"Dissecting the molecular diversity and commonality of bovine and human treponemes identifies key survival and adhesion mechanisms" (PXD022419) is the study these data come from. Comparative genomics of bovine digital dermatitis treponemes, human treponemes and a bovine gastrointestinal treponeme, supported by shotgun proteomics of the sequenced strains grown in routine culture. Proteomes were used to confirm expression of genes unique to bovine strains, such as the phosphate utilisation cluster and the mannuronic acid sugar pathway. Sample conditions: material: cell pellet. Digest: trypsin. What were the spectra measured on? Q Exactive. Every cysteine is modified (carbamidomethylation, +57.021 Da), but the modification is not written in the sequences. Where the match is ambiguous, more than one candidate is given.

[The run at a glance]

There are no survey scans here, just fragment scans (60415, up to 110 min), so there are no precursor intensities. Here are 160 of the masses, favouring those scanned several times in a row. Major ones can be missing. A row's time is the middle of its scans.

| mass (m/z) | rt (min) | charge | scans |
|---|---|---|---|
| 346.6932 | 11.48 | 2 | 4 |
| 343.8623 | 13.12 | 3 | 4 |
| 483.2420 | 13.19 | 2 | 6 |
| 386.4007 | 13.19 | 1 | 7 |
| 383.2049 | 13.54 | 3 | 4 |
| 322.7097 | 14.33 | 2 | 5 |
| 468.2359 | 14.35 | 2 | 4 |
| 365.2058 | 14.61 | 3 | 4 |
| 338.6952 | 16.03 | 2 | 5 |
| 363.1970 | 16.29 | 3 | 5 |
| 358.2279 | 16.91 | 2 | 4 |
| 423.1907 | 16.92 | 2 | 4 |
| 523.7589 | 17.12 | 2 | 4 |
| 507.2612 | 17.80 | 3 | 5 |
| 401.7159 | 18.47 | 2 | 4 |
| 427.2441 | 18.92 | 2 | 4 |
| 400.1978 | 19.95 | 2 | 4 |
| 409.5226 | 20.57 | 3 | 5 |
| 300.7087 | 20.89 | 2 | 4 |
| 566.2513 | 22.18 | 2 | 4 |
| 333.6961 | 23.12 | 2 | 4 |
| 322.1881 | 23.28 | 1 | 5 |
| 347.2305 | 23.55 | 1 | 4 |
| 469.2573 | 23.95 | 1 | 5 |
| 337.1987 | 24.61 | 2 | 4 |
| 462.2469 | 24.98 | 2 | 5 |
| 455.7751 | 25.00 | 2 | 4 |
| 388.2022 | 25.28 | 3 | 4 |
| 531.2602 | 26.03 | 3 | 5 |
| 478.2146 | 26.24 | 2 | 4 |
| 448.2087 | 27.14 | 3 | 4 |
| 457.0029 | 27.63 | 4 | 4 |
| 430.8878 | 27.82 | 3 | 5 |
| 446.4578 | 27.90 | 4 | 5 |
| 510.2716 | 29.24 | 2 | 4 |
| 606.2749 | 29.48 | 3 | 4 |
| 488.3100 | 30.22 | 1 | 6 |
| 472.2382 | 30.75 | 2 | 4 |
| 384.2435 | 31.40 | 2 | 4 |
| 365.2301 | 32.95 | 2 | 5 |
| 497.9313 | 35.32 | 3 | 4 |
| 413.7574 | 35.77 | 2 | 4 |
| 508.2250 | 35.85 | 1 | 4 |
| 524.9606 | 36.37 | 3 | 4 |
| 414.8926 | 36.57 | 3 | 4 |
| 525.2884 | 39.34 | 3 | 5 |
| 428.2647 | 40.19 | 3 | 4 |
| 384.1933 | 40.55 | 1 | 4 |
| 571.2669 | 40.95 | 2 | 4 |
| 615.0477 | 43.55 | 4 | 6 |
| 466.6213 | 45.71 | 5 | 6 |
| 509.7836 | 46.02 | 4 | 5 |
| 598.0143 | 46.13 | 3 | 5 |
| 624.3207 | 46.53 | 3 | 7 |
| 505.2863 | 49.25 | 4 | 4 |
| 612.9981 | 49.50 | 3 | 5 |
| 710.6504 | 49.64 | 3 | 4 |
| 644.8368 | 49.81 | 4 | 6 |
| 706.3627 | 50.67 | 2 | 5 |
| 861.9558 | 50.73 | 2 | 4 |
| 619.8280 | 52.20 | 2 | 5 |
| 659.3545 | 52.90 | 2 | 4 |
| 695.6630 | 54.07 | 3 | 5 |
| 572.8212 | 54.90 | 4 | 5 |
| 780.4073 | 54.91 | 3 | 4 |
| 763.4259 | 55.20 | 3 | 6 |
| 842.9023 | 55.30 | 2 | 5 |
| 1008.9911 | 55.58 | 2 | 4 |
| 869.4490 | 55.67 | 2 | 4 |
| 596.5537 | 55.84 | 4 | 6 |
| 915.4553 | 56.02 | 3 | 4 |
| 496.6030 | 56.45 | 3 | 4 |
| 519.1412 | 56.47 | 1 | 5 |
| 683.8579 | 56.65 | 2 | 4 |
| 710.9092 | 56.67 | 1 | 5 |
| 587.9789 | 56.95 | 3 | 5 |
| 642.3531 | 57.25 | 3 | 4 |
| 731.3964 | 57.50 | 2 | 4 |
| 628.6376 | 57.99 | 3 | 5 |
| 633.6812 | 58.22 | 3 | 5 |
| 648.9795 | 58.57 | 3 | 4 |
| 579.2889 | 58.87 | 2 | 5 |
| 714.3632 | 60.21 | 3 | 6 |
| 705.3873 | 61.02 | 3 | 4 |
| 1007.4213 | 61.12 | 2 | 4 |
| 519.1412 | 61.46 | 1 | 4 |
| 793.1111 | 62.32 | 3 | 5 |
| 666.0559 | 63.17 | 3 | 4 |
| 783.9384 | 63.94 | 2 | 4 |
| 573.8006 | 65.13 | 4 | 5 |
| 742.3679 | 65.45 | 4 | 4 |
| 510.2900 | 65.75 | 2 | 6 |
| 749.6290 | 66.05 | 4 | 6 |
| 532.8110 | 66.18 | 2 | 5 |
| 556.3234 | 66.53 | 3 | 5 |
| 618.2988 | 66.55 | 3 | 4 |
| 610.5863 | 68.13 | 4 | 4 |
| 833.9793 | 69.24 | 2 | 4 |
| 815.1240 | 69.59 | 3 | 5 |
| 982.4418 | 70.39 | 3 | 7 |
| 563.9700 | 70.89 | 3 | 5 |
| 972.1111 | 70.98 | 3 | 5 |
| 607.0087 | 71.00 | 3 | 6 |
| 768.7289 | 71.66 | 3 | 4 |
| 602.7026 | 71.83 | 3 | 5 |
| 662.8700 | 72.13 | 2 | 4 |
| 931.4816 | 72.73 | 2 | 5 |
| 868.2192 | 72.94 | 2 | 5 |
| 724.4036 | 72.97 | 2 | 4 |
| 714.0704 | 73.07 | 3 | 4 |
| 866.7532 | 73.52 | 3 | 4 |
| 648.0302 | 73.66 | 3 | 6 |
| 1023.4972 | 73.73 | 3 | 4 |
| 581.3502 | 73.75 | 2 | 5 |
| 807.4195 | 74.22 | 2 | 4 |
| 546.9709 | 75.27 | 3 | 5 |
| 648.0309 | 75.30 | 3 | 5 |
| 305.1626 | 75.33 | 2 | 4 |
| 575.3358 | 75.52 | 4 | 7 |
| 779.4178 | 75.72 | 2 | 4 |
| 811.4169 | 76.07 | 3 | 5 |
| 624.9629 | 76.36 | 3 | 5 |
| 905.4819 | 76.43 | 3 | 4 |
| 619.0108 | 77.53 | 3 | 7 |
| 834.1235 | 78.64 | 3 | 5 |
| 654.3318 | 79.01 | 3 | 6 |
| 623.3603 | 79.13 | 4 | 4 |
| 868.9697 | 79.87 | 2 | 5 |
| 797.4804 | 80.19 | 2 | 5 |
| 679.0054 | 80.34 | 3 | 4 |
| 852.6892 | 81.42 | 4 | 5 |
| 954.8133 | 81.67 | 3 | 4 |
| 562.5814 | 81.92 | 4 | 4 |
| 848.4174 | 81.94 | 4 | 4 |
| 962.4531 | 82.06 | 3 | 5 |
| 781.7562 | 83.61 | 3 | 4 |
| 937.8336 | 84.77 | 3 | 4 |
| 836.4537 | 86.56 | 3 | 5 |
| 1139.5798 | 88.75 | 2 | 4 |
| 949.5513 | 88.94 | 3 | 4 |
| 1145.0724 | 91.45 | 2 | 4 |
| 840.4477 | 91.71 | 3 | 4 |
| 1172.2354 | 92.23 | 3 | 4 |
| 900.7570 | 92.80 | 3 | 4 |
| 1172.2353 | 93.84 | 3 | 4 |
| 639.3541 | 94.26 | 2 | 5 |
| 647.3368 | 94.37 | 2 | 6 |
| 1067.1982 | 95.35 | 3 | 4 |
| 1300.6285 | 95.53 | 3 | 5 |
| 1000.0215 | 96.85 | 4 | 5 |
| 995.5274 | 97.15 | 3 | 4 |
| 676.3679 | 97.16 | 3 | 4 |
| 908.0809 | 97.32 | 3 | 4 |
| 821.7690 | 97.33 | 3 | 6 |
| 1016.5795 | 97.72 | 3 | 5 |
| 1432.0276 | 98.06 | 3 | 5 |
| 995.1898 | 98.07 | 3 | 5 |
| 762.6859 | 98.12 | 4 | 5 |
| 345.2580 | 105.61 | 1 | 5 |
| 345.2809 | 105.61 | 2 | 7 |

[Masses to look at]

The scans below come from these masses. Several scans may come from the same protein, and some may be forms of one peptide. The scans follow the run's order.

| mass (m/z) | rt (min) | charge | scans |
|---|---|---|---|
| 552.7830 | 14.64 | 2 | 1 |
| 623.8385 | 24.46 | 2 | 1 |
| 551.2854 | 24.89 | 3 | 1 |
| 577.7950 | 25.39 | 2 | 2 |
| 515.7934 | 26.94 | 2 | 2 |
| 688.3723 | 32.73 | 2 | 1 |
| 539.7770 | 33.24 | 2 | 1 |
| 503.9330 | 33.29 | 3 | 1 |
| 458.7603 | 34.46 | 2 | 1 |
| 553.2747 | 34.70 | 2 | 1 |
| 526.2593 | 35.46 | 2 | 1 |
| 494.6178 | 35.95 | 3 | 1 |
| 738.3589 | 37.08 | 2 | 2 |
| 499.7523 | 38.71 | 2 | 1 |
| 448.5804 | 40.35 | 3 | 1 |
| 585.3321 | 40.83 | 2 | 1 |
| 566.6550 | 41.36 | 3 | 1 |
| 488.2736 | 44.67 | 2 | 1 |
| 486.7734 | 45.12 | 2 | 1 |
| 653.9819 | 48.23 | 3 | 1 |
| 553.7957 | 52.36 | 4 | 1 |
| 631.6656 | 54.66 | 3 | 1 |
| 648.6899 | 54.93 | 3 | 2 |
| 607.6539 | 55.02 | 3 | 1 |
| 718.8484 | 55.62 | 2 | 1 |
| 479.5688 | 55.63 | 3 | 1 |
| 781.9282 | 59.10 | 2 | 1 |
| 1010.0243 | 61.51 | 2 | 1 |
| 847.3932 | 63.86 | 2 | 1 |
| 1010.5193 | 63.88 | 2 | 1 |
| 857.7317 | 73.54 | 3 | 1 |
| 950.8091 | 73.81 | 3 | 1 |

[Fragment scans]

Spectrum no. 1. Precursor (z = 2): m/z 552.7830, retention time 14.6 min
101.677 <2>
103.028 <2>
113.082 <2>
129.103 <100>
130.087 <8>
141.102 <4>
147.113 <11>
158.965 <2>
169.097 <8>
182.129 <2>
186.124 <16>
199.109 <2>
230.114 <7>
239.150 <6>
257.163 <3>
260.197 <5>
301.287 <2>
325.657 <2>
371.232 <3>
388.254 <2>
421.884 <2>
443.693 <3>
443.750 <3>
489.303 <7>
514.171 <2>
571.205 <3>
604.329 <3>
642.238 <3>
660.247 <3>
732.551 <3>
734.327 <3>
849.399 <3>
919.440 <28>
Explained peaks: y1 +K 147.11 | y2 +I 260.20 | y3 +Q 388.25 | y4 +T 489.30 | y5 +D 604.33 | y8 +AED 919.44 | b2 +GK 186.12 | b3 +A 257.16 | y1-H2O 129.10 | y1-NH3 130.09 | y3-NH3 371.23 | b2-NH3 169.10 | b3-H2O 239.15
First choice: GKAEDDTQIK (very strong)
Source protein: Ig-like domain-containing protein (FUT82_04270, A0AAE6IS66, Treponema phagedenis)

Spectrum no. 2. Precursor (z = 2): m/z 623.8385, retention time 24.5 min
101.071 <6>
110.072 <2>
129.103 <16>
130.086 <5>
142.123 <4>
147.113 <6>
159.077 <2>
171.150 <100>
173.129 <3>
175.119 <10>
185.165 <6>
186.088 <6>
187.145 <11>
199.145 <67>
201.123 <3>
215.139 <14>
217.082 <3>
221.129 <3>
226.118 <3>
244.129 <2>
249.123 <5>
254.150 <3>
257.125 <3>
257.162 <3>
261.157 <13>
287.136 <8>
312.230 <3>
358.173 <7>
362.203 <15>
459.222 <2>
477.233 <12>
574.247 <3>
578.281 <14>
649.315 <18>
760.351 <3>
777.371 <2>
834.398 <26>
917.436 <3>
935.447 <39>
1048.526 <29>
Explained peaks: y1 +K 147.11 | y2 +N 261.16 | y3 +T 362.20 | y4 +D 477.23 | y5 +T 578.28 | y6 +A 649.32 | y7 +Q 777.37 | y8 +G 834.40 | y9 +T 935.45 | y10 +I 1048.53 | b2 +VV 199.15 | b3 +I 312.23 | y1-H2O 129.10 | y1-NH3 130.09 | y2-NH3 244.13 | y4-H2O 459.22 | y7-NH3 760.35 | y9-H2O 917.44 | a2 171.15 | int. TG 159.08 | int. GQ 186.09 | int. IT-CO 187.15 | int. IT 215.14 | int. TD 217.08 | int. GQA 257.13 | int. TGQ 287.14 | int. TGQA 358.17 | immonium Q 101.07
First choice: VVITGQATDTNK (very strong)
Source protein: Ig-like domain-containing protein (FUT82_04270, A0AAE6IS66, Treponema phagedenis)

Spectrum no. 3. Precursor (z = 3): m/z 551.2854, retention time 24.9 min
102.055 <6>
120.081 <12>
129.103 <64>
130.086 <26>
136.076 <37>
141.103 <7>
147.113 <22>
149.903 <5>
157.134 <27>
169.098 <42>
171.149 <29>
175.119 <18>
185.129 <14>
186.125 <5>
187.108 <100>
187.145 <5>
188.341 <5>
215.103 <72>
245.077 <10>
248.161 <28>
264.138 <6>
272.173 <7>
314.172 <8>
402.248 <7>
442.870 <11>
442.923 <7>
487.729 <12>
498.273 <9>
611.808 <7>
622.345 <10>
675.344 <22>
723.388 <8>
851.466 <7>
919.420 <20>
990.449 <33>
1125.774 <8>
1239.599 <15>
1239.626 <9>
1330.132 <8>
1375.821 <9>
Explained peaks: y1 +K 147.11 | y2 +T 248.16 | y6 622.35 | y7 +T 723.39 | y10^2 +SGK 498.27 | y12 +DE 1239.60 | b2 +VD 215.10 | b3 +V 314.17 | y1-H2O 129.10 | y1-NH3 130.09 | a2 187.11 | int. GK 186.13 | int. DE 245.08 | immonium E 102.06
First choice: VDVVDESGKTATTTTK (very strong)
Source protein: Ig-like domain-containing protein (FUT82_04270, A0AAE6IS66, Treponema phagedenis)

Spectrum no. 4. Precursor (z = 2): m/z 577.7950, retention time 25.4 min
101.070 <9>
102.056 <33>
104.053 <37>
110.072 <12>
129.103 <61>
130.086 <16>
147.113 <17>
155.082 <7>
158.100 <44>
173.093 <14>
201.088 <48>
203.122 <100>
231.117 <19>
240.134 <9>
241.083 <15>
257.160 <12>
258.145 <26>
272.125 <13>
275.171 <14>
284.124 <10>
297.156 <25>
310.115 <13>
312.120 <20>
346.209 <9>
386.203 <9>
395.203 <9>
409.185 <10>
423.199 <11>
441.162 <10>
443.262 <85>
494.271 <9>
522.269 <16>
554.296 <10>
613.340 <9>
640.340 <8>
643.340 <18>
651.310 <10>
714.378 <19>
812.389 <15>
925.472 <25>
Explained peaks: y7 613.34 | b9 812.39 | immonium E 102.06
First choice: IDSPEAAGAPAR (weak); alternatively AEAETLYQTK as its M+1 isotope (very weak)
Source protein: Ig-like domain-containing protein (FUT82_04270, A0AAE6IS66, Treponema phagedenis), if the peptide is right

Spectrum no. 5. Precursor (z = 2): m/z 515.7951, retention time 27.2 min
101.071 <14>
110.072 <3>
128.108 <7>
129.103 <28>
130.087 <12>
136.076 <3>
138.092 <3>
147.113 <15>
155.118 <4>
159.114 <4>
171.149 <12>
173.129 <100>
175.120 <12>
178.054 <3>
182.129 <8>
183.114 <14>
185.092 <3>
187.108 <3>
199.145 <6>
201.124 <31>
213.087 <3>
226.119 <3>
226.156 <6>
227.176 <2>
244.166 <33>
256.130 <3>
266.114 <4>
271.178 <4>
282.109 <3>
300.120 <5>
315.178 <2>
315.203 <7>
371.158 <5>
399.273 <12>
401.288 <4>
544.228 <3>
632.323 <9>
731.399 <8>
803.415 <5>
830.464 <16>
Explained peaks: y1 +K 147.11 | y2 +P 244.17 | y3 +A 315.20 | y6 +DTT 632.32 | y7 +V 731.40 | y8 +V 830.46 | b2 +TV 201.12 | y1-H2O 129.10 | y1-NH3 130.09 | y2-H2O 226.16 | b2-H2O 183.11 | a2 173.13 | int. VV-CO 171.15 | int. VV 199.15
First choice: TVVVDTTAPK (very strong)
Source protein: Ig-like domain-containing protein (FUT82_04270, A0AAE6IS66, Treponema phagedenis)

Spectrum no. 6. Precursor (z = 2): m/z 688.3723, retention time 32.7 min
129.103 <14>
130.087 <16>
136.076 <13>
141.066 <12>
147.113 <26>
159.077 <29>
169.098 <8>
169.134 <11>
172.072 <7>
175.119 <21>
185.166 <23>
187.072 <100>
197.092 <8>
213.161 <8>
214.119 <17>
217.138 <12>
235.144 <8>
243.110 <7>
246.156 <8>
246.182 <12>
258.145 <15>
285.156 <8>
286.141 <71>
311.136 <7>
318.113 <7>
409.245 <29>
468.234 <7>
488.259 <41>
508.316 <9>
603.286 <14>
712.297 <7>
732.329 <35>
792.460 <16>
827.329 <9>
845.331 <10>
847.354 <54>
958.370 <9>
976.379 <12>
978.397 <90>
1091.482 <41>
Explained peaks: y1 +K 147.11 | y2 +V 246.18 | y3 +Y 409.25 | y4 +V 508.32 | y7 +GNL 792.46 | b2 +VN 214.12 | y1-H2O 129.10 | y1-NH3 130.09 | b2-NH3 197.09 | b3-NH3 311.14 | immonium Y 136.08
First choice: VNNQQGNLVYVK (very strong)
Source protein: Ig-like domain-containing protein (FUT82_04270, A0AAE6IS66, Treponema phagedenis)

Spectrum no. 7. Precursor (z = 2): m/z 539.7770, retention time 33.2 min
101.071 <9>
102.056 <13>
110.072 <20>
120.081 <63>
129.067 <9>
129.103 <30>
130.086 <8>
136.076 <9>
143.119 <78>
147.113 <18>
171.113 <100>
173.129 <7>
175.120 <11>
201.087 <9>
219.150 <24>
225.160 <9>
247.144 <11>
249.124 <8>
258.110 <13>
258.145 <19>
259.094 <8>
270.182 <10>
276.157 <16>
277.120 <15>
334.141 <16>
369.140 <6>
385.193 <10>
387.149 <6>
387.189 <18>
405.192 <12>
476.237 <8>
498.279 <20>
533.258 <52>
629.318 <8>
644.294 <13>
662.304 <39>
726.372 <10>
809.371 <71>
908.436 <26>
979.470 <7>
Explained peaks: y1 +K 147.11 | y2 +E 276.16 | y4 +AE 476.24 | y5 +G 533.26 | y6 +E 662.30 | y7 +F 809.37 | y8 +V 908.44 | y9 +A 979.47 | b2 +VA 171.11 | b3 +V 270.18 | y1-H2O 129.10 | y1-NH3 130.09 | y2-H2O 258.15 | y3-H2O 387.19 | y6-H2O 644.29 | a2 143.12 | int. GA-CO 101.07 | int. GA 129.07 | int. AE 201.09 | int. VF-CO 219.15 | int. VF 247.14 | int. FE-CO 249.12 | int. EGA 258.11 | int. EE 259.09 | int. FE 277.12 | int. FEG 334.14 | immonium E 102.06 | immonium F 120.08
First choice: VAVFEGAEEK (very strong)
Source protein: Ig-like domain-containing protein (FUT82_04270, A0AAE6IS66, Treponema phagedenis)

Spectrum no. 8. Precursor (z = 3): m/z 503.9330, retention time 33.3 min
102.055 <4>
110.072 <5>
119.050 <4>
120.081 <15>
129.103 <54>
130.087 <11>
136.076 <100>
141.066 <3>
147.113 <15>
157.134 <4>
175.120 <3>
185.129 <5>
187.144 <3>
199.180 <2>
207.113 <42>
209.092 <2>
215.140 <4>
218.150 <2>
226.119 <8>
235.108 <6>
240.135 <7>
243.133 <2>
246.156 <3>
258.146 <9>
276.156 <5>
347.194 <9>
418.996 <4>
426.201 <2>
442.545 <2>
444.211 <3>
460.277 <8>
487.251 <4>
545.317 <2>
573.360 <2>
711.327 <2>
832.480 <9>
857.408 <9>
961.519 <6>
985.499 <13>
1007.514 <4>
Explained peaks: y1 +K 147.11 | y2 +E 276.16 | y3 +A 347.19 | y4 +L 460.28 | y5 +L 573.36 | y8 +GTT 832.48 | y9 +E 961.52 | y10^2 +K 545.32 | b2 +AY 235.11 | y1-H2O 129.10 | y1-NH3 130.09 | y2-H2O 258.15 | a2 207.11 | int. LA-CO 157.13 | int. LA 185.13 | int. TL-CO 187.14 | int. TL 215.14 | int. ADKE 444.21 | immonium E 102.06 | immonium Y 136.08
First choice: AYADKEGTTLLAEK (very strong)
Source protein: Ig-like domain-containing protein (FUT82_04270, A0AAE6IS66, Treponema phagedenis)

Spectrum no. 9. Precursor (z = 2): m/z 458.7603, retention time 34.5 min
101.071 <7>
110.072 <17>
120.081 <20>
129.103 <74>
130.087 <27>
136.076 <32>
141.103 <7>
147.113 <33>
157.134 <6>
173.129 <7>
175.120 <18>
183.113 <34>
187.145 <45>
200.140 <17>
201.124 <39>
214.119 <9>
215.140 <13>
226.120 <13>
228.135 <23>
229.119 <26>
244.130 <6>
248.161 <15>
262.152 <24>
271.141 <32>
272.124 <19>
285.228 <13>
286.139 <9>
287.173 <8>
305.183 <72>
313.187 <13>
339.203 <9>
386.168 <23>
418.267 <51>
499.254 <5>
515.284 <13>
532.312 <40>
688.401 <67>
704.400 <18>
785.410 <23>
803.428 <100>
Explained peaks: y1 +K 147.11 | y2 +T 248.16 | y3 +G 305.18 | y4 +L 418.27 | y5 +N 532.31 | y7 +GV 688.40 | y8 +D 803.43 | b2 +ID 229.12 | b3 +G 286.14 | b5 +VN 499.25 | y1-H2O 129.10 | y1-NH3 130.09 | y3-H2O 287.17 | y5-NH3 515.28 | a2 201.12 | int. NL-CO 200.14 | int. VN 214.12 | int. NL 228.14 | int. GVN 271.14 | int. DGV 272.12 | int. DGVN 386.17
First choice: IDGVNLGTK (very strong)
Source protein: Ig-like domain-containing protein (FUT82_04270, A0AAE6IS66, Treponema phagedenis)

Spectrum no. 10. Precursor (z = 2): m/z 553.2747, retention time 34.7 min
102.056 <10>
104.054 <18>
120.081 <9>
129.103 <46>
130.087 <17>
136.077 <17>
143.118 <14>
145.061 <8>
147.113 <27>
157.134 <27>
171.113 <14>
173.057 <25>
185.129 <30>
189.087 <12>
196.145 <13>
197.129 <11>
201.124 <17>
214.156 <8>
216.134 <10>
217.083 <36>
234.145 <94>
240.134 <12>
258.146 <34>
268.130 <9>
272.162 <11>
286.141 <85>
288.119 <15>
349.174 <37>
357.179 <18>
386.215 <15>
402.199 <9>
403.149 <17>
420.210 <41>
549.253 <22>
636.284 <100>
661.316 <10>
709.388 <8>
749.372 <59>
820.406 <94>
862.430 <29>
Explained peaks: y1 +K 147.11 | y2 +S 234.15 | y3 +D 349.17 | y4 +A 420.21 | y5 +E 549.25 | y6 +S 636.28 | y7 +L 749.37 | y8 +A 820.41 | b2 +DG 173.06 | b3 +I 286.14 | b4 +A 357.18 | y1-H2O 129.10 | y1-NH3 130.09 | y2-H2O 216.13 | y4-H2O 402.20 | b3-H2O 268.13 | a2 145.06 | a3 258.15 | int. GI-CO 143.12 | int. IA-CO 157.13 | int. GI 171.11 | int. IA 185.13 | int. SE-CO 189.09 | int. LS 201.12 | int. SE 217.08 | int. ALS 272.16 | int. SEA 288.12 | int. SEAD 403.15 | immonium E 102.06
First choice: DGIALSEADSK (very strong)
Source protein: Ig-like domain-containing protein (FUT82_04270, A0AAE6IS66, Treponema phagedenis)

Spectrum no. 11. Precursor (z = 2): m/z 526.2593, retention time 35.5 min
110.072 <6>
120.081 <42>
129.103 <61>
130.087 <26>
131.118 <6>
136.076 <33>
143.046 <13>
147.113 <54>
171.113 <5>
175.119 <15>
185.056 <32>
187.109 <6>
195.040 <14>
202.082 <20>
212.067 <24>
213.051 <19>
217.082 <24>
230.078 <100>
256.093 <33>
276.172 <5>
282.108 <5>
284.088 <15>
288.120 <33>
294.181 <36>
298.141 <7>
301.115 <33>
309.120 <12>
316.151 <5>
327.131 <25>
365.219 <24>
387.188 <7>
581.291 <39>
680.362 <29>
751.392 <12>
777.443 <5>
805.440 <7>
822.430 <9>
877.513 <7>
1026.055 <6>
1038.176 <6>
Explained peaks: y1 +K 147.11 | y2 +F 294.18 | y3 +A 365.22 | y5 +SE 581.29 | y6 +V 680.36 | y7 +A 751.39 | y8 +A 822.43 | b2 +DN 230.08 | b3 +A 301.12 | y1-H2O 129.10 | y1-NH3 130.09 | y2-H2O 276.17 | b2-H2O 212.07 | b2-NH3 213.05 | b3-NH3 284.09 | a2 202.08 | int. AV 171.11 | int. VS 187.11 | int. SE 217.08 | int. SEA 288.12 | int. VSE-H2O 298.14 | int. VSE 316.15 | int. AVSE 387.19 | immonium F 120.08
First choice: DNAAVSEAFK (very strong)
Source protein: Ig-like domain-containing protein (FUT82_04270, A0AAE6IS66, Treponema phagedenis)

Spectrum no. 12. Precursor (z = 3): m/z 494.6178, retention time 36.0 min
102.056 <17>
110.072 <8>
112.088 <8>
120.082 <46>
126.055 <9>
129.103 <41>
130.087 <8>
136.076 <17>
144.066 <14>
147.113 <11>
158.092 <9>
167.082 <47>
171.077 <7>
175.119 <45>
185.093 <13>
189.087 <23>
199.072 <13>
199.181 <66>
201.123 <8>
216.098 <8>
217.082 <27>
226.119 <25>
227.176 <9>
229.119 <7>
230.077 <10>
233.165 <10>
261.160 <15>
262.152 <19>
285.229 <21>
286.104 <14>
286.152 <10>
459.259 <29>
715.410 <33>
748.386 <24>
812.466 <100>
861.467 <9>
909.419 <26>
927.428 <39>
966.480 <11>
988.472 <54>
Explained peaks: y1 +R 175.12 | y2 +S 262.15 | y6 715.41 | y7 +P 812.47 | b2 +LI 227.18 | y1-NH3 158.09 | a2 199.18 | immonium E 102.06 | immonium R-NH3 112.09
First choice: LIIDNTPPKVESR (strong)
Source protein: Ig-like domain-containing protein (FUT82_04270, A0AAE6IS66, Treponema phagedenis)

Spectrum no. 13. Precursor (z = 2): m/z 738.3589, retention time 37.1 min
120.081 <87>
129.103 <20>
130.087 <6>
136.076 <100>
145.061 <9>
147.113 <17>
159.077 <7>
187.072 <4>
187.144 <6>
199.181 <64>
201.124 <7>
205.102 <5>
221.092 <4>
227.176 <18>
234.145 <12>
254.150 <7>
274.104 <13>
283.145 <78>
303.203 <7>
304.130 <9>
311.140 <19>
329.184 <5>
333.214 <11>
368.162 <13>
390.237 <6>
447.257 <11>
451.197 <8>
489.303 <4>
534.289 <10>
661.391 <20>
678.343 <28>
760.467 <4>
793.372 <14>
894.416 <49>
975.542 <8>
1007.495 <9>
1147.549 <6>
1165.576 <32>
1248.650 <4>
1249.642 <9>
Explained peaks: y1 +K 147.11 | y3 +GV 303.20 | y4 +S 390.24 | y5 +G 447.26 | y6 +S 534.29 | y8 +GS 678.34 | y9 +D 793.37 | y10 +T 894.42 | y11 +I 1007.50 | y13 +GT 1165.58 | b2 +FY 311.14 | b3 +G 368.16 | y1-H2O 129.10 | y1-NH3 130.09 | b4-H2O 451.20 | a2 283.15 | int. GS 145.06 | int. GT 159.08 | int. YG 221.09 | int. TDG 274.10 | immonium F 120.08 | immonium Y 136.08
First choice: FYGTITDGSSGSGVK (very strong)
Source protein: Ig-like domain-containing protein (FUT82_04270, A0AAE6IS66, Treponema phagedenis)
Probable co-eluting peptide: IISGESGAVTAGVVSK/2 at m/z 737.91, with b2 227.18 | y2 234.15 | y3 333.21 | y5 489.30 | y7 661.39 | y14 1248.65

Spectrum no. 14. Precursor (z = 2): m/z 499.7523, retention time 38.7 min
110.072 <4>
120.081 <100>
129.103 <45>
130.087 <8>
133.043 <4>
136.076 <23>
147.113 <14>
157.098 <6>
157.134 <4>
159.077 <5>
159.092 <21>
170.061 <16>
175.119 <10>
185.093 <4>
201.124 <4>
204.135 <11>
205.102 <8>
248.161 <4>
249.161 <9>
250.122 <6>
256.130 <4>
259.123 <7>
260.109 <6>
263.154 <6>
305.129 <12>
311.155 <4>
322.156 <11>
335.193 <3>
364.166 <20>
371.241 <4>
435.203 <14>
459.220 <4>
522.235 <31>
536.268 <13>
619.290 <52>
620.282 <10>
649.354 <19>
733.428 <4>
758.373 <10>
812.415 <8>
Explained peaks: y1 +K 147.11 | y2 +T 248.16 | y3 +S 335.19 | y6 +GSG 536.27 | y7 +L 649.35 | y8 +Y 812.42 | y1-H2O 129.10 | y1-NH3 130.09 | a2 322.16 | immonium Y 136.08 | immonium W 159.09
First choice: WYLGSGSTK (very strong)
Source protein: a variant or close relative of Ig-like domain-containing protein (FUT82_04270, A0AAE6IS66, Treponema phagedenis)
Probable co-eluting peptide: VKYITGAFPSACGK/3 at m/z 500.26, with y2 204.14 | y3 364.17 | y4 435.20 | y5 522.24 | y6 619.29 | b7 733.43

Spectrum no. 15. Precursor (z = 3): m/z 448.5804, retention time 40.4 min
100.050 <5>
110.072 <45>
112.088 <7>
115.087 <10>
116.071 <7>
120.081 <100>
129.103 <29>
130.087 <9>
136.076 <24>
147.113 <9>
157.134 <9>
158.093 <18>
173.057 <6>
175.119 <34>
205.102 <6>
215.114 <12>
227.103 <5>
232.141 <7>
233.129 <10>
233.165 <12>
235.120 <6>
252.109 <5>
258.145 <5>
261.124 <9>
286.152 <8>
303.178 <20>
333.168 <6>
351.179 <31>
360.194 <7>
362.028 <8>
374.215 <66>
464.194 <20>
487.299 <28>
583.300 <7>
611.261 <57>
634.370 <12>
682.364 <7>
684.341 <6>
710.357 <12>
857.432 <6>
Explained peaks: y1 +R 175.12 | y2 +G 232.14 | y3 +A 303.18 | y4 +A 374.22 | y5 +I 487.30 | y6 +F 634.37 | b3 +VNH 351.18 | b6 +PYV 710.36 | b7 +F 857.43 | y1-NH3 158.09 | y2-NH3 215.11 | y3-NH3 286.15 | b3-H2O 333.17 | int. PY-CO 233.13 | int. HP 235.12 | int. NH 252.11 | int. PY 261.12 | int. PYV 360.19 | immonium H 110.07 | immonium R-NH3 112.09 | immonium F 120.08 | immonium Y 136.08
First choice: VNHPYVFIAAGR (very strong)
Source protein: Ig-like domain-containing protein (FUT82_04270, A0AAE6IS66, Treponema phagedenis)

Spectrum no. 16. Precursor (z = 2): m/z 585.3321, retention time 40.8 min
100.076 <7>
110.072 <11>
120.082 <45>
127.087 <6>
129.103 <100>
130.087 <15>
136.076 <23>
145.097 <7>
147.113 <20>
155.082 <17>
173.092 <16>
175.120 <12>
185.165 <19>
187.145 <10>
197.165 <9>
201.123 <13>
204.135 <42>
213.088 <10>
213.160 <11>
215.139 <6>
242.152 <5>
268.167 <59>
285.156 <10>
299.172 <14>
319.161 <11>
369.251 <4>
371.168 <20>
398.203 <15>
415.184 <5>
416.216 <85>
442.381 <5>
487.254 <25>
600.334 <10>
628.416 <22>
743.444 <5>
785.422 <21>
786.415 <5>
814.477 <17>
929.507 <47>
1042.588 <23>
Explained peaks: y1 +K 147.11 | y2 +G 204.14 | y3 +D 319.16 | y4 +P 416.22 | y5 +A 487.25 | y6 +L 600.33 | y8 +GQ 785.42 | b2 +AT 173.09 | y1-H2O 129.10 | y1-NH3 130.09 | y4-H2O 398.20 | b2-H2O 155.08 | b3-H2O 268.17 | a2 145.10 | int. LV-CO 185.17 | int. TL-CO 187.15 | int. PD 213.09 | int. LV 213.16 | int. TL 215.14 | int. QL 242.15 | int. VGQ 285.16 | int. GQL 299.17
First choice: ATLVGQLAPDGK (very strong)
Source protein: Ig-like domain-containing protein (FUT82_04270, A0AAE6IS66, Treponema phagedenis)
Probable co-eluting peptide: KLDADLVIAGR/2 at m/z 585.84, with y1 175.12 | y6 628.42 | y7 743.44 | y8 814.48 | y9 929.51 | y10 1042.59

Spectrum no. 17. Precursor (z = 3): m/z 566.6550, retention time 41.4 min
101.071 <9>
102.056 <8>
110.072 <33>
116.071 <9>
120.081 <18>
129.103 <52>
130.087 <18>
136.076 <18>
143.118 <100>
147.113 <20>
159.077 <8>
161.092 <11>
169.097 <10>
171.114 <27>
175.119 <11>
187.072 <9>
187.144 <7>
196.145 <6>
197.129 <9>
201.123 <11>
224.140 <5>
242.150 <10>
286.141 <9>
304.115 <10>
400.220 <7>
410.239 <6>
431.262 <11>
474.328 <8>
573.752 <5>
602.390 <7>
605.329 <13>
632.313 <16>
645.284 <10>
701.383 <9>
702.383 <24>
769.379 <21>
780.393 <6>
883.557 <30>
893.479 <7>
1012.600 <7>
Explained peaks: y1 +K 147.11 | y4 +LTI 474.33 | y5 +Q 602.39 | y8 +PAI 883.56 | y9 +E 1012.60 | b2 +AV 171.11 | b3 +D 286.14 | y1-H2O 129.10 | y1-NH3 130.09 | a2 143.12 | int. PAIQ 410.24 | immonium Q 101.07 | immonium E 102.06
First choice: AVDANSKEPAIQLTIK (strong)
Source protein: Ig-like domain-containing protein (FUT82_04270, A0AAE6IS66, Treponema phagedenis)

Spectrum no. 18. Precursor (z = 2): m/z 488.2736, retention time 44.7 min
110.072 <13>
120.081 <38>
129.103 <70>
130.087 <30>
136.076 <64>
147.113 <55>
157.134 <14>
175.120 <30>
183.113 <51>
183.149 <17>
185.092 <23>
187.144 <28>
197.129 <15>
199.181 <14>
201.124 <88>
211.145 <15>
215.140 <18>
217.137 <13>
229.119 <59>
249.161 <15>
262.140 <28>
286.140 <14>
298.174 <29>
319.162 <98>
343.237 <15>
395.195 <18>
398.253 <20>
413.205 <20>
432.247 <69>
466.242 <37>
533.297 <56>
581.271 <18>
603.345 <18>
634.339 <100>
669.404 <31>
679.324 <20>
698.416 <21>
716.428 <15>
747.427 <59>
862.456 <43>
Explained peaks: y1 +K 147.11 | y2 +D 262.14 | y3 +G 319.16 | y4 +L 432.25 | y5 +T 533.30 | y6 +T 634.34 | y7 +I 747.43 | y8 +D 862.46 | b2 +LD 229.12 | y1-H2O 129.10 | y1-NH3 130.09 | a2 201.12 | int. IT-CO 187.14 | int. IT-H2O 197.13 | int. IT 215.14 | int. LGD 286.14
First choice: LDITTLGDK (very strong)
Source protein: Ig-like domain-containing protein (FUT82_04270, A0AAE6IS66, Treponema phagedenis)

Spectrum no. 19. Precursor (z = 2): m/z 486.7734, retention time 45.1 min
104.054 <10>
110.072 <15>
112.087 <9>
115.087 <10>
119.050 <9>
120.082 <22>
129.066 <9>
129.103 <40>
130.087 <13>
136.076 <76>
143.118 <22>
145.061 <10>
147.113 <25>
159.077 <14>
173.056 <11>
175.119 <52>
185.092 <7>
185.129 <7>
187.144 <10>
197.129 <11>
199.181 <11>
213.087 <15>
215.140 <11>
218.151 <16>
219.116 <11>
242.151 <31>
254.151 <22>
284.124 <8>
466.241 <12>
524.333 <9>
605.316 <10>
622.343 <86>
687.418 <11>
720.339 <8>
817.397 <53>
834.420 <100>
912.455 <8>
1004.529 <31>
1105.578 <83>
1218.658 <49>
Explained peaks: y1 +K 147.11 | y2 +A 218.15 | b2 +DG 173.06 | y1-H2O 129.10 | y1-NH3 130.09 | a2 145.06
First choice: DGIIQLDAK (strong)
Source protein: Ig-like domain-containing protein (FUT82_04270, A0AAE6IS66, Treponema phagedenis)

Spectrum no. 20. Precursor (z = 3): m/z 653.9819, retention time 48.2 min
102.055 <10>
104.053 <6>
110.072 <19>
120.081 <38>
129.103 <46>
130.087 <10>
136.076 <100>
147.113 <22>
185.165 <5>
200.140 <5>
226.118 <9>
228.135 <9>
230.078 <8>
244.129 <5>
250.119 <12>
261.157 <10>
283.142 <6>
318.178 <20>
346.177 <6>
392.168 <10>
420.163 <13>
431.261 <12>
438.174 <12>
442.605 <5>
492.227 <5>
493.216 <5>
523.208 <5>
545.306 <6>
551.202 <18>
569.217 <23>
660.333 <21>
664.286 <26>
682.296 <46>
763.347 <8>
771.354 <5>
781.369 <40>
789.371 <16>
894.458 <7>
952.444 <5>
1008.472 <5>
Explained peaks: y1 +K 147.11 | y2 +N 261.16 | y3 +G 318.18 | y4 +L 431.26 | y5 +N 545.31 | y6 +D 660.33 | y7 +E 789.37 | y8 +Y 952.44 | b4 438.17 | b5 +M 569.22 | b6 +L 682.30 | b7 +V 781.37 | b8 +L 894.46 | y1-H2O 129.10 | y1-NH3 130.09 | y2-NH3 244.13 | y7-H2O 771.35 | b4-H2O 420.16 | b5-H2O 551.20 | b6-H2O 664.29 | b7-H2O 763.35 | a1 102.06 | int. LN-CO 200.14 | int. LN 228.14 | int. DN 230.08 | immonium M 104.05 | immonium H 110.07 | immonium Y 136.08
First choice: EGNHMLVLNYEDNLGNK (very strong)
Source protein: Ig-like domain-containing protein (FUT82_04270, A0AAE6IS66, Treponema phagedenis)

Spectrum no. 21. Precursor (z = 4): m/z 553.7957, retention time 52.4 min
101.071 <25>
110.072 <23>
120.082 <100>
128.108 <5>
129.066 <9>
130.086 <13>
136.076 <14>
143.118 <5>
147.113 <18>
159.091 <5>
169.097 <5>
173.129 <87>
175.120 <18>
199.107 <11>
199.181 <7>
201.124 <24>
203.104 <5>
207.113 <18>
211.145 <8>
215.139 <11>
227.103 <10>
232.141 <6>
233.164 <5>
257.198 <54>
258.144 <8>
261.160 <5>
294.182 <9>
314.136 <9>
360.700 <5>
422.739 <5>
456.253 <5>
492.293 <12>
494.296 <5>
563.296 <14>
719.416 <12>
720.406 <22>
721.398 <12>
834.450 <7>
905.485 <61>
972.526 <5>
Explained peaks: y1 +K 147.11 | y2 +F 294.18 | y4 +SL 494.30 | y6^2 +PE 360.70 | b4 563.30 | b7^2 +PAL 422.74 | b8 +Q 972.53 | y1-NH3 130.09 | int. PES 314.14 | immonium Q 101.07 | immonium F 120.08 | immonium Y 136.08
First choice: YRKDPALQSFGQTPESLFK (strong)
Source protein: Ig-like domain-containing protein (FUT82_04270, A0AAE6IS66, Treponema phagedenis)

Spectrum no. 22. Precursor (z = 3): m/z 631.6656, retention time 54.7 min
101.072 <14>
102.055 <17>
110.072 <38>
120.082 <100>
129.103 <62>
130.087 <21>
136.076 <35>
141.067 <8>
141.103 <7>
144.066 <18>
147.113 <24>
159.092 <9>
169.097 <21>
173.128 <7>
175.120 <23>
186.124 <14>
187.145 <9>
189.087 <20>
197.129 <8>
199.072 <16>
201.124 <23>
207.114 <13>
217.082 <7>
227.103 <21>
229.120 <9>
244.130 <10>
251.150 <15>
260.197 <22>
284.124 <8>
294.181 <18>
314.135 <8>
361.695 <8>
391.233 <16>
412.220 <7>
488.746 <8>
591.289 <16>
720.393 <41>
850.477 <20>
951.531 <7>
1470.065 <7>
Explained peaks: y1 +K 147.11 | y2 +F 294.18 | y6 720.39 | b2 +KD 244.13 | b4 +PA 412.22 | y1-H2O 129.10 | y1-NH3 130.09 | b2-NH3 227.10 | b7-H2O^2 361.70 | int. DPA 284.12 | int. PES 314.14 | immonium Q 101.07 | immonium E 102.06 | immonium F 120.08
First choice: KDPALQSFGQTPESLFK (strong)
Source protein: Ig-like domain-containing protein (FUT82_04270, A0AAE6IS66, Treponema phagedenis)

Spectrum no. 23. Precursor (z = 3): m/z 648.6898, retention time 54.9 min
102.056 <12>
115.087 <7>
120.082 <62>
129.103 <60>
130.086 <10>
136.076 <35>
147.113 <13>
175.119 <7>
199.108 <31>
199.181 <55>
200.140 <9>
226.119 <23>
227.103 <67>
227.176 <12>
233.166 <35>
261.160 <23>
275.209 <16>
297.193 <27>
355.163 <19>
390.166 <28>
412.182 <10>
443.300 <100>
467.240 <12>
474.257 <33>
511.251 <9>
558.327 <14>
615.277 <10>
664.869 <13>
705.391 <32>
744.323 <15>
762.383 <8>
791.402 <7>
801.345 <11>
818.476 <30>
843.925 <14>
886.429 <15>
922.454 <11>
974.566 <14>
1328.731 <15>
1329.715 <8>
Explained peaks: y1 +K 147.11 | y2 +K 275.21 | y4 +PA 443.30 | y5 +D 558.33 | y6 +F 705.39 | y7 +L 818.48 | y9 +GV 974.57 | y12 +PQE 1328.73 | y12^2 664.87 | b2 +IL 227.18 | y1-H2O 129.10 | y1-NH3 130.09 | a2 199.18 | int. PE-CO 199.11 | int. AK 200.14 | int. PQ 226.12 | int. PE 227.10 | int. LF-CO 233.17 | int. LF 261.16 | int. PAK 297.19 | int. PQE 355.16 | int. PEY 390.17 | int. PQEG 412.18 | int. PQEGV 511.25 | int. PEYPQ 615.28 | int. PEYPQE 744.32 | immonium E 102.06 | immonium F 120.08 | immonium Y 136.08
First choice: ILPEYPQEGVLFDPAKK (very strong)
Source protein: Ig-like domain-containing protein (FUT82_04270, A0AAE6IS66, Treponema phagedenis)

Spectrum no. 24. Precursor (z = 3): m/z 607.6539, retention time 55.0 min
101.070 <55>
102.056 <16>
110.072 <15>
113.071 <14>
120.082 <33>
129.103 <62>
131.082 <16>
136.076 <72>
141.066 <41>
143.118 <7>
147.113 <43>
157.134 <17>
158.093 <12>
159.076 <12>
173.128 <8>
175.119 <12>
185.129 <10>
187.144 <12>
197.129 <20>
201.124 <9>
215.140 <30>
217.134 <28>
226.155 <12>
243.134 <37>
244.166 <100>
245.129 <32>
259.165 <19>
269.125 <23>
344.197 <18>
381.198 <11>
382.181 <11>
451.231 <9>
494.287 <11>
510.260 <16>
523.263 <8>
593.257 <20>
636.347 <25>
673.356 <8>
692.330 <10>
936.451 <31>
Explained peaks: y1 +K 147.11 | y2 +P 244.17 | y6 673.36 | b2 +GT 159.08 | y1-H2O 129.10 | y2-H2O 226.16 | b2-H2O 141.07 | b3-H2O 269.13 | a2 131.08 | int. PFV 344.20 | immonium Q 101.07 | immonium E 102.06 | immonium F 120.08 | immonium Y 136.08
First choice: GTQLEIPFVYDKADPK (strong)
Source protein: Ig-like domain-containing protein (FUT82_04270, A0AAE6IS66, Treponema phagedenis)

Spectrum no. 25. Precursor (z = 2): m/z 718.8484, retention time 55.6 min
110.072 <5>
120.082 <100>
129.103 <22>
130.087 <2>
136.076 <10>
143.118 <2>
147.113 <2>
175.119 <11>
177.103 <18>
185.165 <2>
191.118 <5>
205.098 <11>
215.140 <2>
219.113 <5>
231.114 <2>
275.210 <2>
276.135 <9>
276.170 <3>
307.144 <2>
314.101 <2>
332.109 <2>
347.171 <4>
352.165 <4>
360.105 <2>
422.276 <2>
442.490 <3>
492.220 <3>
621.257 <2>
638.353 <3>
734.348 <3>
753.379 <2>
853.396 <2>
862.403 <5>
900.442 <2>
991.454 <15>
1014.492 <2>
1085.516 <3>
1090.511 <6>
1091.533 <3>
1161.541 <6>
Explained peaks: y1 +K 147.11 | y2 +K 275.21 | y3 +F 422.28 | y5 +TD 638.35 | y6 +D 753.38 | y7 +F 900.44 | y8 +N 1014.49 | b2 +GF 205.10 | b3 +F 352.17 | y1-H2O 129.10 | y1-NH3 130.09 | a2 177.10 | int. FA-CO 191.12 | int. FA 219.11 | int. FK 276.17 | int. DTD-H2O 314.10 | int. DTD 332.11 | immonium F 120.08
First choice: GFFANFDTDFKK (very strong)
Source protein: Ig-like domain-containing protein (FUT82_04270, A0AAE6IS66, Treponema phagedenis)

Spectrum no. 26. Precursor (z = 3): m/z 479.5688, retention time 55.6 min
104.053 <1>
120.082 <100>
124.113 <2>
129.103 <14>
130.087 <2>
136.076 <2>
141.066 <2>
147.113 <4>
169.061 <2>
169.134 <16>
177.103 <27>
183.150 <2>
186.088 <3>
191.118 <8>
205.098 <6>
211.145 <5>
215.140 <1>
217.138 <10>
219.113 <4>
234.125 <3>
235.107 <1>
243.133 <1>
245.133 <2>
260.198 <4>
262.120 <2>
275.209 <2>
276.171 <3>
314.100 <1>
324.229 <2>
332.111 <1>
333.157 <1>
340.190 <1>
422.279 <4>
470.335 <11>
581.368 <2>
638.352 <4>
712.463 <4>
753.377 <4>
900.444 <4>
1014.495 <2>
The same neutral mass as scan 25, in a different charge state and at about the same time. Shared peaks include that scan's b2, y1, y2, y3, y5, y6, y7 and y8.
Explained peaks: y1 +K 147.11 | y2 +K 275.21 | y3 +F 422.28 | y5 +TD 638.35 | y6 +D 753.38 | y7 +F 900.44 | y8 +N 1014.50 | b2 +GF 205.10 | y1-H2O 129.10 | y1-NH3 130.09 | a2 177.10 | int. AN 186.09 | int. FA-CO 191.12 | int. FA 219.11 | int. NF-CO 234.13 | int. NF 262.12 | int. FK 276.17 | int. DTD-H2O 314.10 | int. DTD 332.11 | int. FAN 333.16 | immonium F 120.08
First choice: GFFANFDTDFKK (very strong)
Source protein: Ig-like domain-containing protein (FUT82_04270, A0AAE6IS66, Treponema phagedenis)

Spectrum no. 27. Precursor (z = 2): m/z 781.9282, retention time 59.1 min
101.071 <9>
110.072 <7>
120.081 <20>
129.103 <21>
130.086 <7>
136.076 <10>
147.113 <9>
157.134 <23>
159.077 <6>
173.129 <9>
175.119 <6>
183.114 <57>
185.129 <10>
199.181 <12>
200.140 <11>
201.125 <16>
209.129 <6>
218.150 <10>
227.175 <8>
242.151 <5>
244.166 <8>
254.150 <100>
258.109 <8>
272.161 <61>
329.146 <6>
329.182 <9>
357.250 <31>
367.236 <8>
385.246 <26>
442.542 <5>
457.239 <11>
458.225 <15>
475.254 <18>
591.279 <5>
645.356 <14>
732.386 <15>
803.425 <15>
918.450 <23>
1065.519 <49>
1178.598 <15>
Explained peaks: y1 +K 147.11 | y2 +A 218.15 | y4 +QE 475.25 | y6 +GI 645.36 | y7 +S 732.39 | y8 +A 803.43 | y9 +D 918.45 | y10 +F 1065.52 | y11 +I 1178.60 | b2 +IS 201.13 | b3 +A 272.16 | b4 +I 385.25 | y1-H2O 129.10 | y1-NH3 130.09 | y2-H2O 200.14 | y3-H2O 329.18 | y4-H2O 457.24 | y4-NH3 458.23 | b2-H2O 183.11 | b3-H2O 254.15 | b4-H2O 367.24 | a2 173.13 | a3 244.17 | a4 357.25 | int. AI-CO 157.13 | int. SA 159.08 | int. AI 185.13 | int. II-CO 199.18 | int. II 227.18 | int. IQ 242.15 | int. QE 258.11 | int. QEA 329.15 | immonium Q 101.07 | immonium F 120.08
First choice: ISAIIFDASGIQEAK (very strong)
Source protein: Ig-like domain-containing protein (FUT82_04270, A0AAE6IS66, Treponema phagedenis)

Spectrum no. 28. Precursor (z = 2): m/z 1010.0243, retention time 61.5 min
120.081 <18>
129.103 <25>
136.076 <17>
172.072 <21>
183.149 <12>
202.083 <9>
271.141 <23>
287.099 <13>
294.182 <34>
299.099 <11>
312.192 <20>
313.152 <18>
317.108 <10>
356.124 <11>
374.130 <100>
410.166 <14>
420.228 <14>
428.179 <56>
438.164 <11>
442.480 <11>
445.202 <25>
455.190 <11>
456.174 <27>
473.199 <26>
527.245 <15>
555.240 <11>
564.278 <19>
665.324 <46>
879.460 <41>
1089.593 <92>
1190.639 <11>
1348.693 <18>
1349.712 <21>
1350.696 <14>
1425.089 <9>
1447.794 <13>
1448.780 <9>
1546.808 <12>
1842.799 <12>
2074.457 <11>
Explained peaks: y3 +SWK 420.23 | y5 +GS 564.28 | y6 +T 665.32 | y8 +TI 879.46 | y10 +PI 1089.59 | y11 +T 1190.64 | b3 +DSN 317.11 | b4 +G 374.13 | b5 +V 473.20 | y1-H2O 129.10 | b3-H2O 299.10 | b4-H2O 356.12 | b5-H2O 455.19 | b5-NH3 456.17 | b6-NH3 555.24 | a5 445.20 | int. NG 172.07 | int. SN 202.08 | int. NGV 271.14 | int. TPI-H2O 294.18 | int. TPI 312.19
First choice: DSNGVVVSATPITITGSSWK (very strong)
Source protein: Ig-like domain-containing protein (FUT82_04270, A0AAE6IS66, Treponema phagedenis)

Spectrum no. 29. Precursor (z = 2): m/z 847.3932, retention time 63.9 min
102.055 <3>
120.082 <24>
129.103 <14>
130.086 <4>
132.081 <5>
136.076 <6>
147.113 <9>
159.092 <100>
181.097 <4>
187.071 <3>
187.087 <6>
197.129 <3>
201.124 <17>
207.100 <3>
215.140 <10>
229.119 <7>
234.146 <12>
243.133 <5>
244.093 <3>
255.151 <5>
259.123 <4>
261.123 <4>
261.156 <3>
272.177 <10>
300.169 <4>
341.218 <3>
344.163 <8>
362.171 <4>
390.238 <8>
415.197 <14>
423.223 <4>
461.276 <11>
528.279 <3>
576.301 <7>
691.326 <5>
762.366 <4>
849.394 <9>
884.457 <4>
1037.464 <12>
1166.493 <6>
Explained peaks: y1 +K 147.11 | y2 +S 234.15 | y4 +GV 390.24 | y5 +A 461.28 | y6 +D 576.30 | y7 +D 691.33 | y8 +A 762.37 | y9 +S 849.39 | y11 +GM 1037.46 | y12 +E 1166.49 | b2 +DL 229.12 | b3 +W 415.20 | b4 +L 528.28 | y1-H2O 129.10 | y1-NH3 130.09 | a2 201.12 | int. EG 187.07 | int. LE-CO 215.14 | int. LE 243.13 | int. DAG 244.09 | int. LW-CO 272.18 | int. LW 300.17 | immonium E 102.06 | immonium W 159.09
First choice: DLWLEGMSADDAGVSK (very strong)
Source protein: Ig-like domain-containing protein (FUT82_04270, A0AAE6IS66, Treponema phagedenis)

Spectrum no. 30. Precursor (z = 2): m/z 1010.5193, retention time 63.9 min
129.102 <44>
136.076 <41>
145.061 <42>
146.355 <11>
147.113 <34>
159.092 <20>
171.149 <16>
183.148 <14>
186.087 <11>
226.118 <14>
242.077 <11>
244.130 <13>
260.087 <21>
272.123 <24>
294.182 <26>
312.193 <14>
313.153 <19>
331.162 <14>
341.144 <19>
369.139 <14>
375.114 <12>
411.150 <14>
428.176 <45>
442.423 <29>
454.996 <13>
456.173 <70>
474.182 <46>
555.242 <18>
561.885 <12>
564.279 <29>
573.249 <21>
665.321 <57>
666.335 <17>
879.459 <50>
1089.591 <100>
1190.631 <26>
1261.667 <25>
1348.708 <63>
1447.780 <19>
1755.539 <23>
Against scan 28, the neutral mass is about 0.99 Da heavier. The peaks in common include that scan's y5, y6, y8, y10 and y11. Shifted by that mass: that scan's b4 to 375.11, b5 to 474.18.
Explained peaks: y1 +K 147.11 | y5 564.28 | y6 +T 665.32 | y8 +TI 879.46 | y10 +PI 1089.59 | y11 +T 1190.63 | y12 +A 1261.67 | y13 +S 1348.71 | y14 +V 1447.78 | b4 375.11 | b5 +V 474.18 | b6 +V 573.25 | y1-H2O 129.10 | y13-NH3^2 666.34 | b5-H2O 456.17 | b6-H2O 555.24 | int. GS 145.06 | int. SN(deam)G-H2O 242.08 | int. SN(deam)G 260.09 | int. N(deam)GV 272.12 | int. TPI-H2O 294.18 | int. TPI 312.19 | immonium W 159.09
First choice: DSN(deam)GVVVSATPITITGSSWK (strong)
Source protein: Ig-like domain-containing protein (FUT82_04270, A0AAE6IS66, Treponema phagedenis)

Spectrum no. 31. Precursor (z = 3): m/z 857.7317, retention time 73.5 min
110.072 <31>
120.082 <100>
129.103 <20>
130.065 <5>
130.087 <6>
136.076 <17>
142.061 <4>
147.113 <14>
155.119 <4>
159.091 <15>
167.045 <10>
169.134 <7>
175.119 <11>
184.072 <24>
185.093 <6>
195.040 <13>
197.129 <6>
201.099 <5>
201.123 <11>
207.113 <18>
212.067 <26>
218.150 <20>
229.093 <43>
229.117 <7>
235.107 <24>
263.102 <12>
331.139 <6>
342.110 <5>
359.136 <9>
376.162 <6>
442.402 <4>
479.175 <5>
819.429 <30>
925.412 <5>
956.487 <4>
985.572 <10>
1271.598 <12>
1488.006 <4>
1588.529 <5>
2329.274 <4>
Explained peaks: y1 +K 147.11 | y2 +A 218.15 | y7 819.43 | y8 +H 956.49 | y11 +EGE 1271.60 | b2 +NN 229.09 | b3 +F 376.16 | b16^2 925.41 | y1-H2O 129.10 | y1-NH3 130.09 | y2-NH3 201.12 | b2-NH3 212.07 | b3-NH3 359.14 | a2 201.10 | int. FS-CO 207.11 | int. DL 229.12 | int. FS 235.11 | int. FD 263.10 | int. DFTD 479.18 | immonium H 110.07 | immonium F 120.08
First choice: NNFSFDFTDLVEGEHPFEVEAK (strong)
Source protein: Ig-like domain-containing protein (FUT82_04270, A0AAE6IS66, Treponema phagedenis)

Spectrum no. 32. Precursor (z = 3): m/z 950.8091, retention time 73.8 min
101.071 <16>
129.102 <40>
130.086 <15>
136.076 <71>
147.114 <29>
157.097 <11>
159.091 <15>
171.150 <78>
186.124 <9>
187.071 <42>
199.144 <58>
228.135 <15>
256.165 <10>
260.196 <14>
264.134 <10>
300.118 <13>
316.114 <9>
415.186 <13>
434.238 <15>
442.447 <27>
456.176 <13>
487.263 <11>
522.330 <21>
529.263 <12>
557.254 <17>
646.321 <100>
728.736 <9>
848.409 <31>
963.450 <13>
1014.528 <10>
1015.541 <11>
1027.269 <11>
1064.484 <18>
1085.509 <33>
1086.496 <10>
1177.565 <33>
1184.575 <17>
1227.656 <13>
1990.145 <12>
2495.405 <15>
Explained peaks: y1 +K 147.11 | y3 +WT 434.24 | y5 +PD 646.32 | y7 +TT 848.41 | y8 +D 963.45 | y9 +T 1064.48 | y10 +L 1177.57 | b5 529.26 | b11 1085.51 | b12 +V 1184.58 | y1-H2O 129.10 | y1-NH3 130.09 | int. VV-CO 171.15 | int. DA 187.07 | int. VV 199.14 | int. VQ 228.14 | int. PSSGID 557.25 | immonium Q 101.07 | immonium Y 136.08 | immonium W 159.09
First choice: VKDDAPSSGIDVVQYVLTDTTPDWTK (strong)
Source protein: Ig-like domain-containing protein (FUT82_04270, A0AAE6IS66, Treponema phagedenis)

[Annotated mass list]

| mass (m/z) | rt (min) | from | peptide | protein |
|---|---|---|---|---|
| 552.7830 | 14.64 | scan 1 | GKAEDDTQIK | Ig-like domain-containing protein (A0AAE6IS66) |
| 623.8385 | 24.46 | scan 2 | VVITGQATDTNK | Ig-like domain-containing protein (A0AAE6IS66) |
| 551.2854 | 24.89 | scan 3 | VDVVDESGKTATTTTK | Ig-like domain-containing protein (A0AAE6IS66) |
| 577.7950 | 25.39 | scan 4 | IDSPEAAGAPAR (uncertain) | Ig-like domain-containing protein (A0AAE6IS66), if the peptide is right |
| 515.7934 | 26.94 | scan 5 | TVVVDTTAPK | Ig-like domain-containing protein (A0AAE6IS66) |
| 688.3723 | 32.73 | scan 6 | VNNQQGNLVYVK | Ig-like domain-containing protein (A0AAE6IS66) |
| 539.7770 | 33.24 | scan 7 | VAVFEGAEEK | Ig-like domain-containing protein (A0AAE6IS66) |
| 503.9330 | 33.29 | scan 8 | AYADKEGTTLLAEK | Ig-like domain-containing protein (A0AAE6IS66) |
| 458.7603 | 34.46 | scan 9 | IDGVNLGTK | Ig-like domain-containing protein (A0AAE6IS66) |
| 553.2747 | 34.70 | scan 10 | DGIALSEADSK | Ig-like domain-containing protein (A0AAE6IS66) |
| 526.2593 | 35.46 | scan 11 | DNAAVSEAFK | Ig-like domain-containing protein (A0AAE6IS66) |
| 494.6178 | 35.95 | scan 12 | LIIDNTPPKVESR | Ig-like domain-containing protein (A0AAE6IS66) |
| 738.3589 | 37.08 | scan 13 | FYGTITDGSSGSGVK | Ig-like domain-containing protein (A0AAE6IS66) |
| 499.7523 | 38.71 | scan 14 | WYLGSGSTK | a variant or close relative of Ig-like domain-containing protein (A0AAE6IS66) |
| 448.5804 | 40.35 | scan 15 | VNHPYVFIAAGR | Ig-like domain-containing protein (A0AAE6IS66) |
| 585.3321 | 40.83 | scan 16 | ATLVGQLAPDGK | Ig-like domain-containing protein (A0AAE6IS66) |
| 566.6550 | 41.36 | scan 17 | AVDANSKEPAIQLTIK | Ig-like domain-containing protein (A0AAE6IS66) |
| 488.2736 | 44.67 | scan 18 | LDITTLGDK | Ig-like domain-containing protein (A0AAE6IS66) |
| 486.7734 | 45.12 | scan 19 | DGIIQLDAK | Ig-like domain-containing protein (A0AAE6IS66) |
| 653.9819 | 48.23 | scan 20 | EGNHMLVLNYEDNLGNK | Ig-like domain-containing protein (A0AAE6IS66) |
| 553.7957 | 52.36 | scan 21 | YRKDPALQSFGQTPESLFK | Ig-like domain-containing protein (A0AAE6IS66) |
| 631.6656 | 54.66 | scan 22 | KDPALQSFGQTPESLFK | Ig-like domain-containing protein (A0AAE6IS66) |
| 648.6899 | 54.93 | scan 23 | ILPEYPQEGVLFDPAKK | Ig-like domain-containing protein (A0AAE6IS66) |
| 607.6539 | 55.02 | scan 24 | GTQLEIPFVYDKADPK | Ig-like domain-containing protein (A0AAE6IS66) |
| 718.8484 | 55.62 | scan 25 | GFFANFDTDFKK | Ig-like domain-containing protein (A0AAE6IS66) |
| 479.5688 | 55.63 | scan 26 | GFFANFDTDFKK | Ig-like domain-containing protein (A0AAE6IS66) |
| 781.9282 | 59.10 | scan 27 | ISAIIFDASGIQEAK | Ig-like domain-containing protein (A0AAE6IS66) |
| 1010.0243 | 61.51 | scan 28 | DSNGVVVSATPITITGSSWK | Ig-like domain-containing protein (A0AAE6IS66) |
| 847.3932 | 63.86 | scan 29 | DLWLEGMSADDAGVSK | Ig-like domain-containing protein (A0AAE6IS66) |
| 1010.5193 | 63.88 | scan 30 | DSN(deam)GVVVSATPITITGSSWK | Ig-like domain-containing protein (A0AAE6IS66) |
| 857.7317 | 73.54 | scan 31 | NNFSFDFTDLVEGEHPFEVEAK | Ig-like domain-containing protein (A0AAE6IS66) |
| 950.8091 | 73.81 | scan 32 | VKDDAPSSGIDVVQYVLTDTTPDWTK | Ig-like domain-containing protein (A0AAE6IS66) |

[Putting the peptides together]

- Scans 1, 2, 3, 5, 6, 7, 8, 9, 10, 11, 12, 13, 14, 15, 16, 17, 18, 19, 20, 21, 22, 23, 24, 25, 26, 27, 28, 29, 30, 31 and 32: 29 peptides of Ig-like domain-containing protein (FUT82_04270, A0AAE6IS66, Treponema phagedenis) or of its close relatives. Scan 4 may belong here too.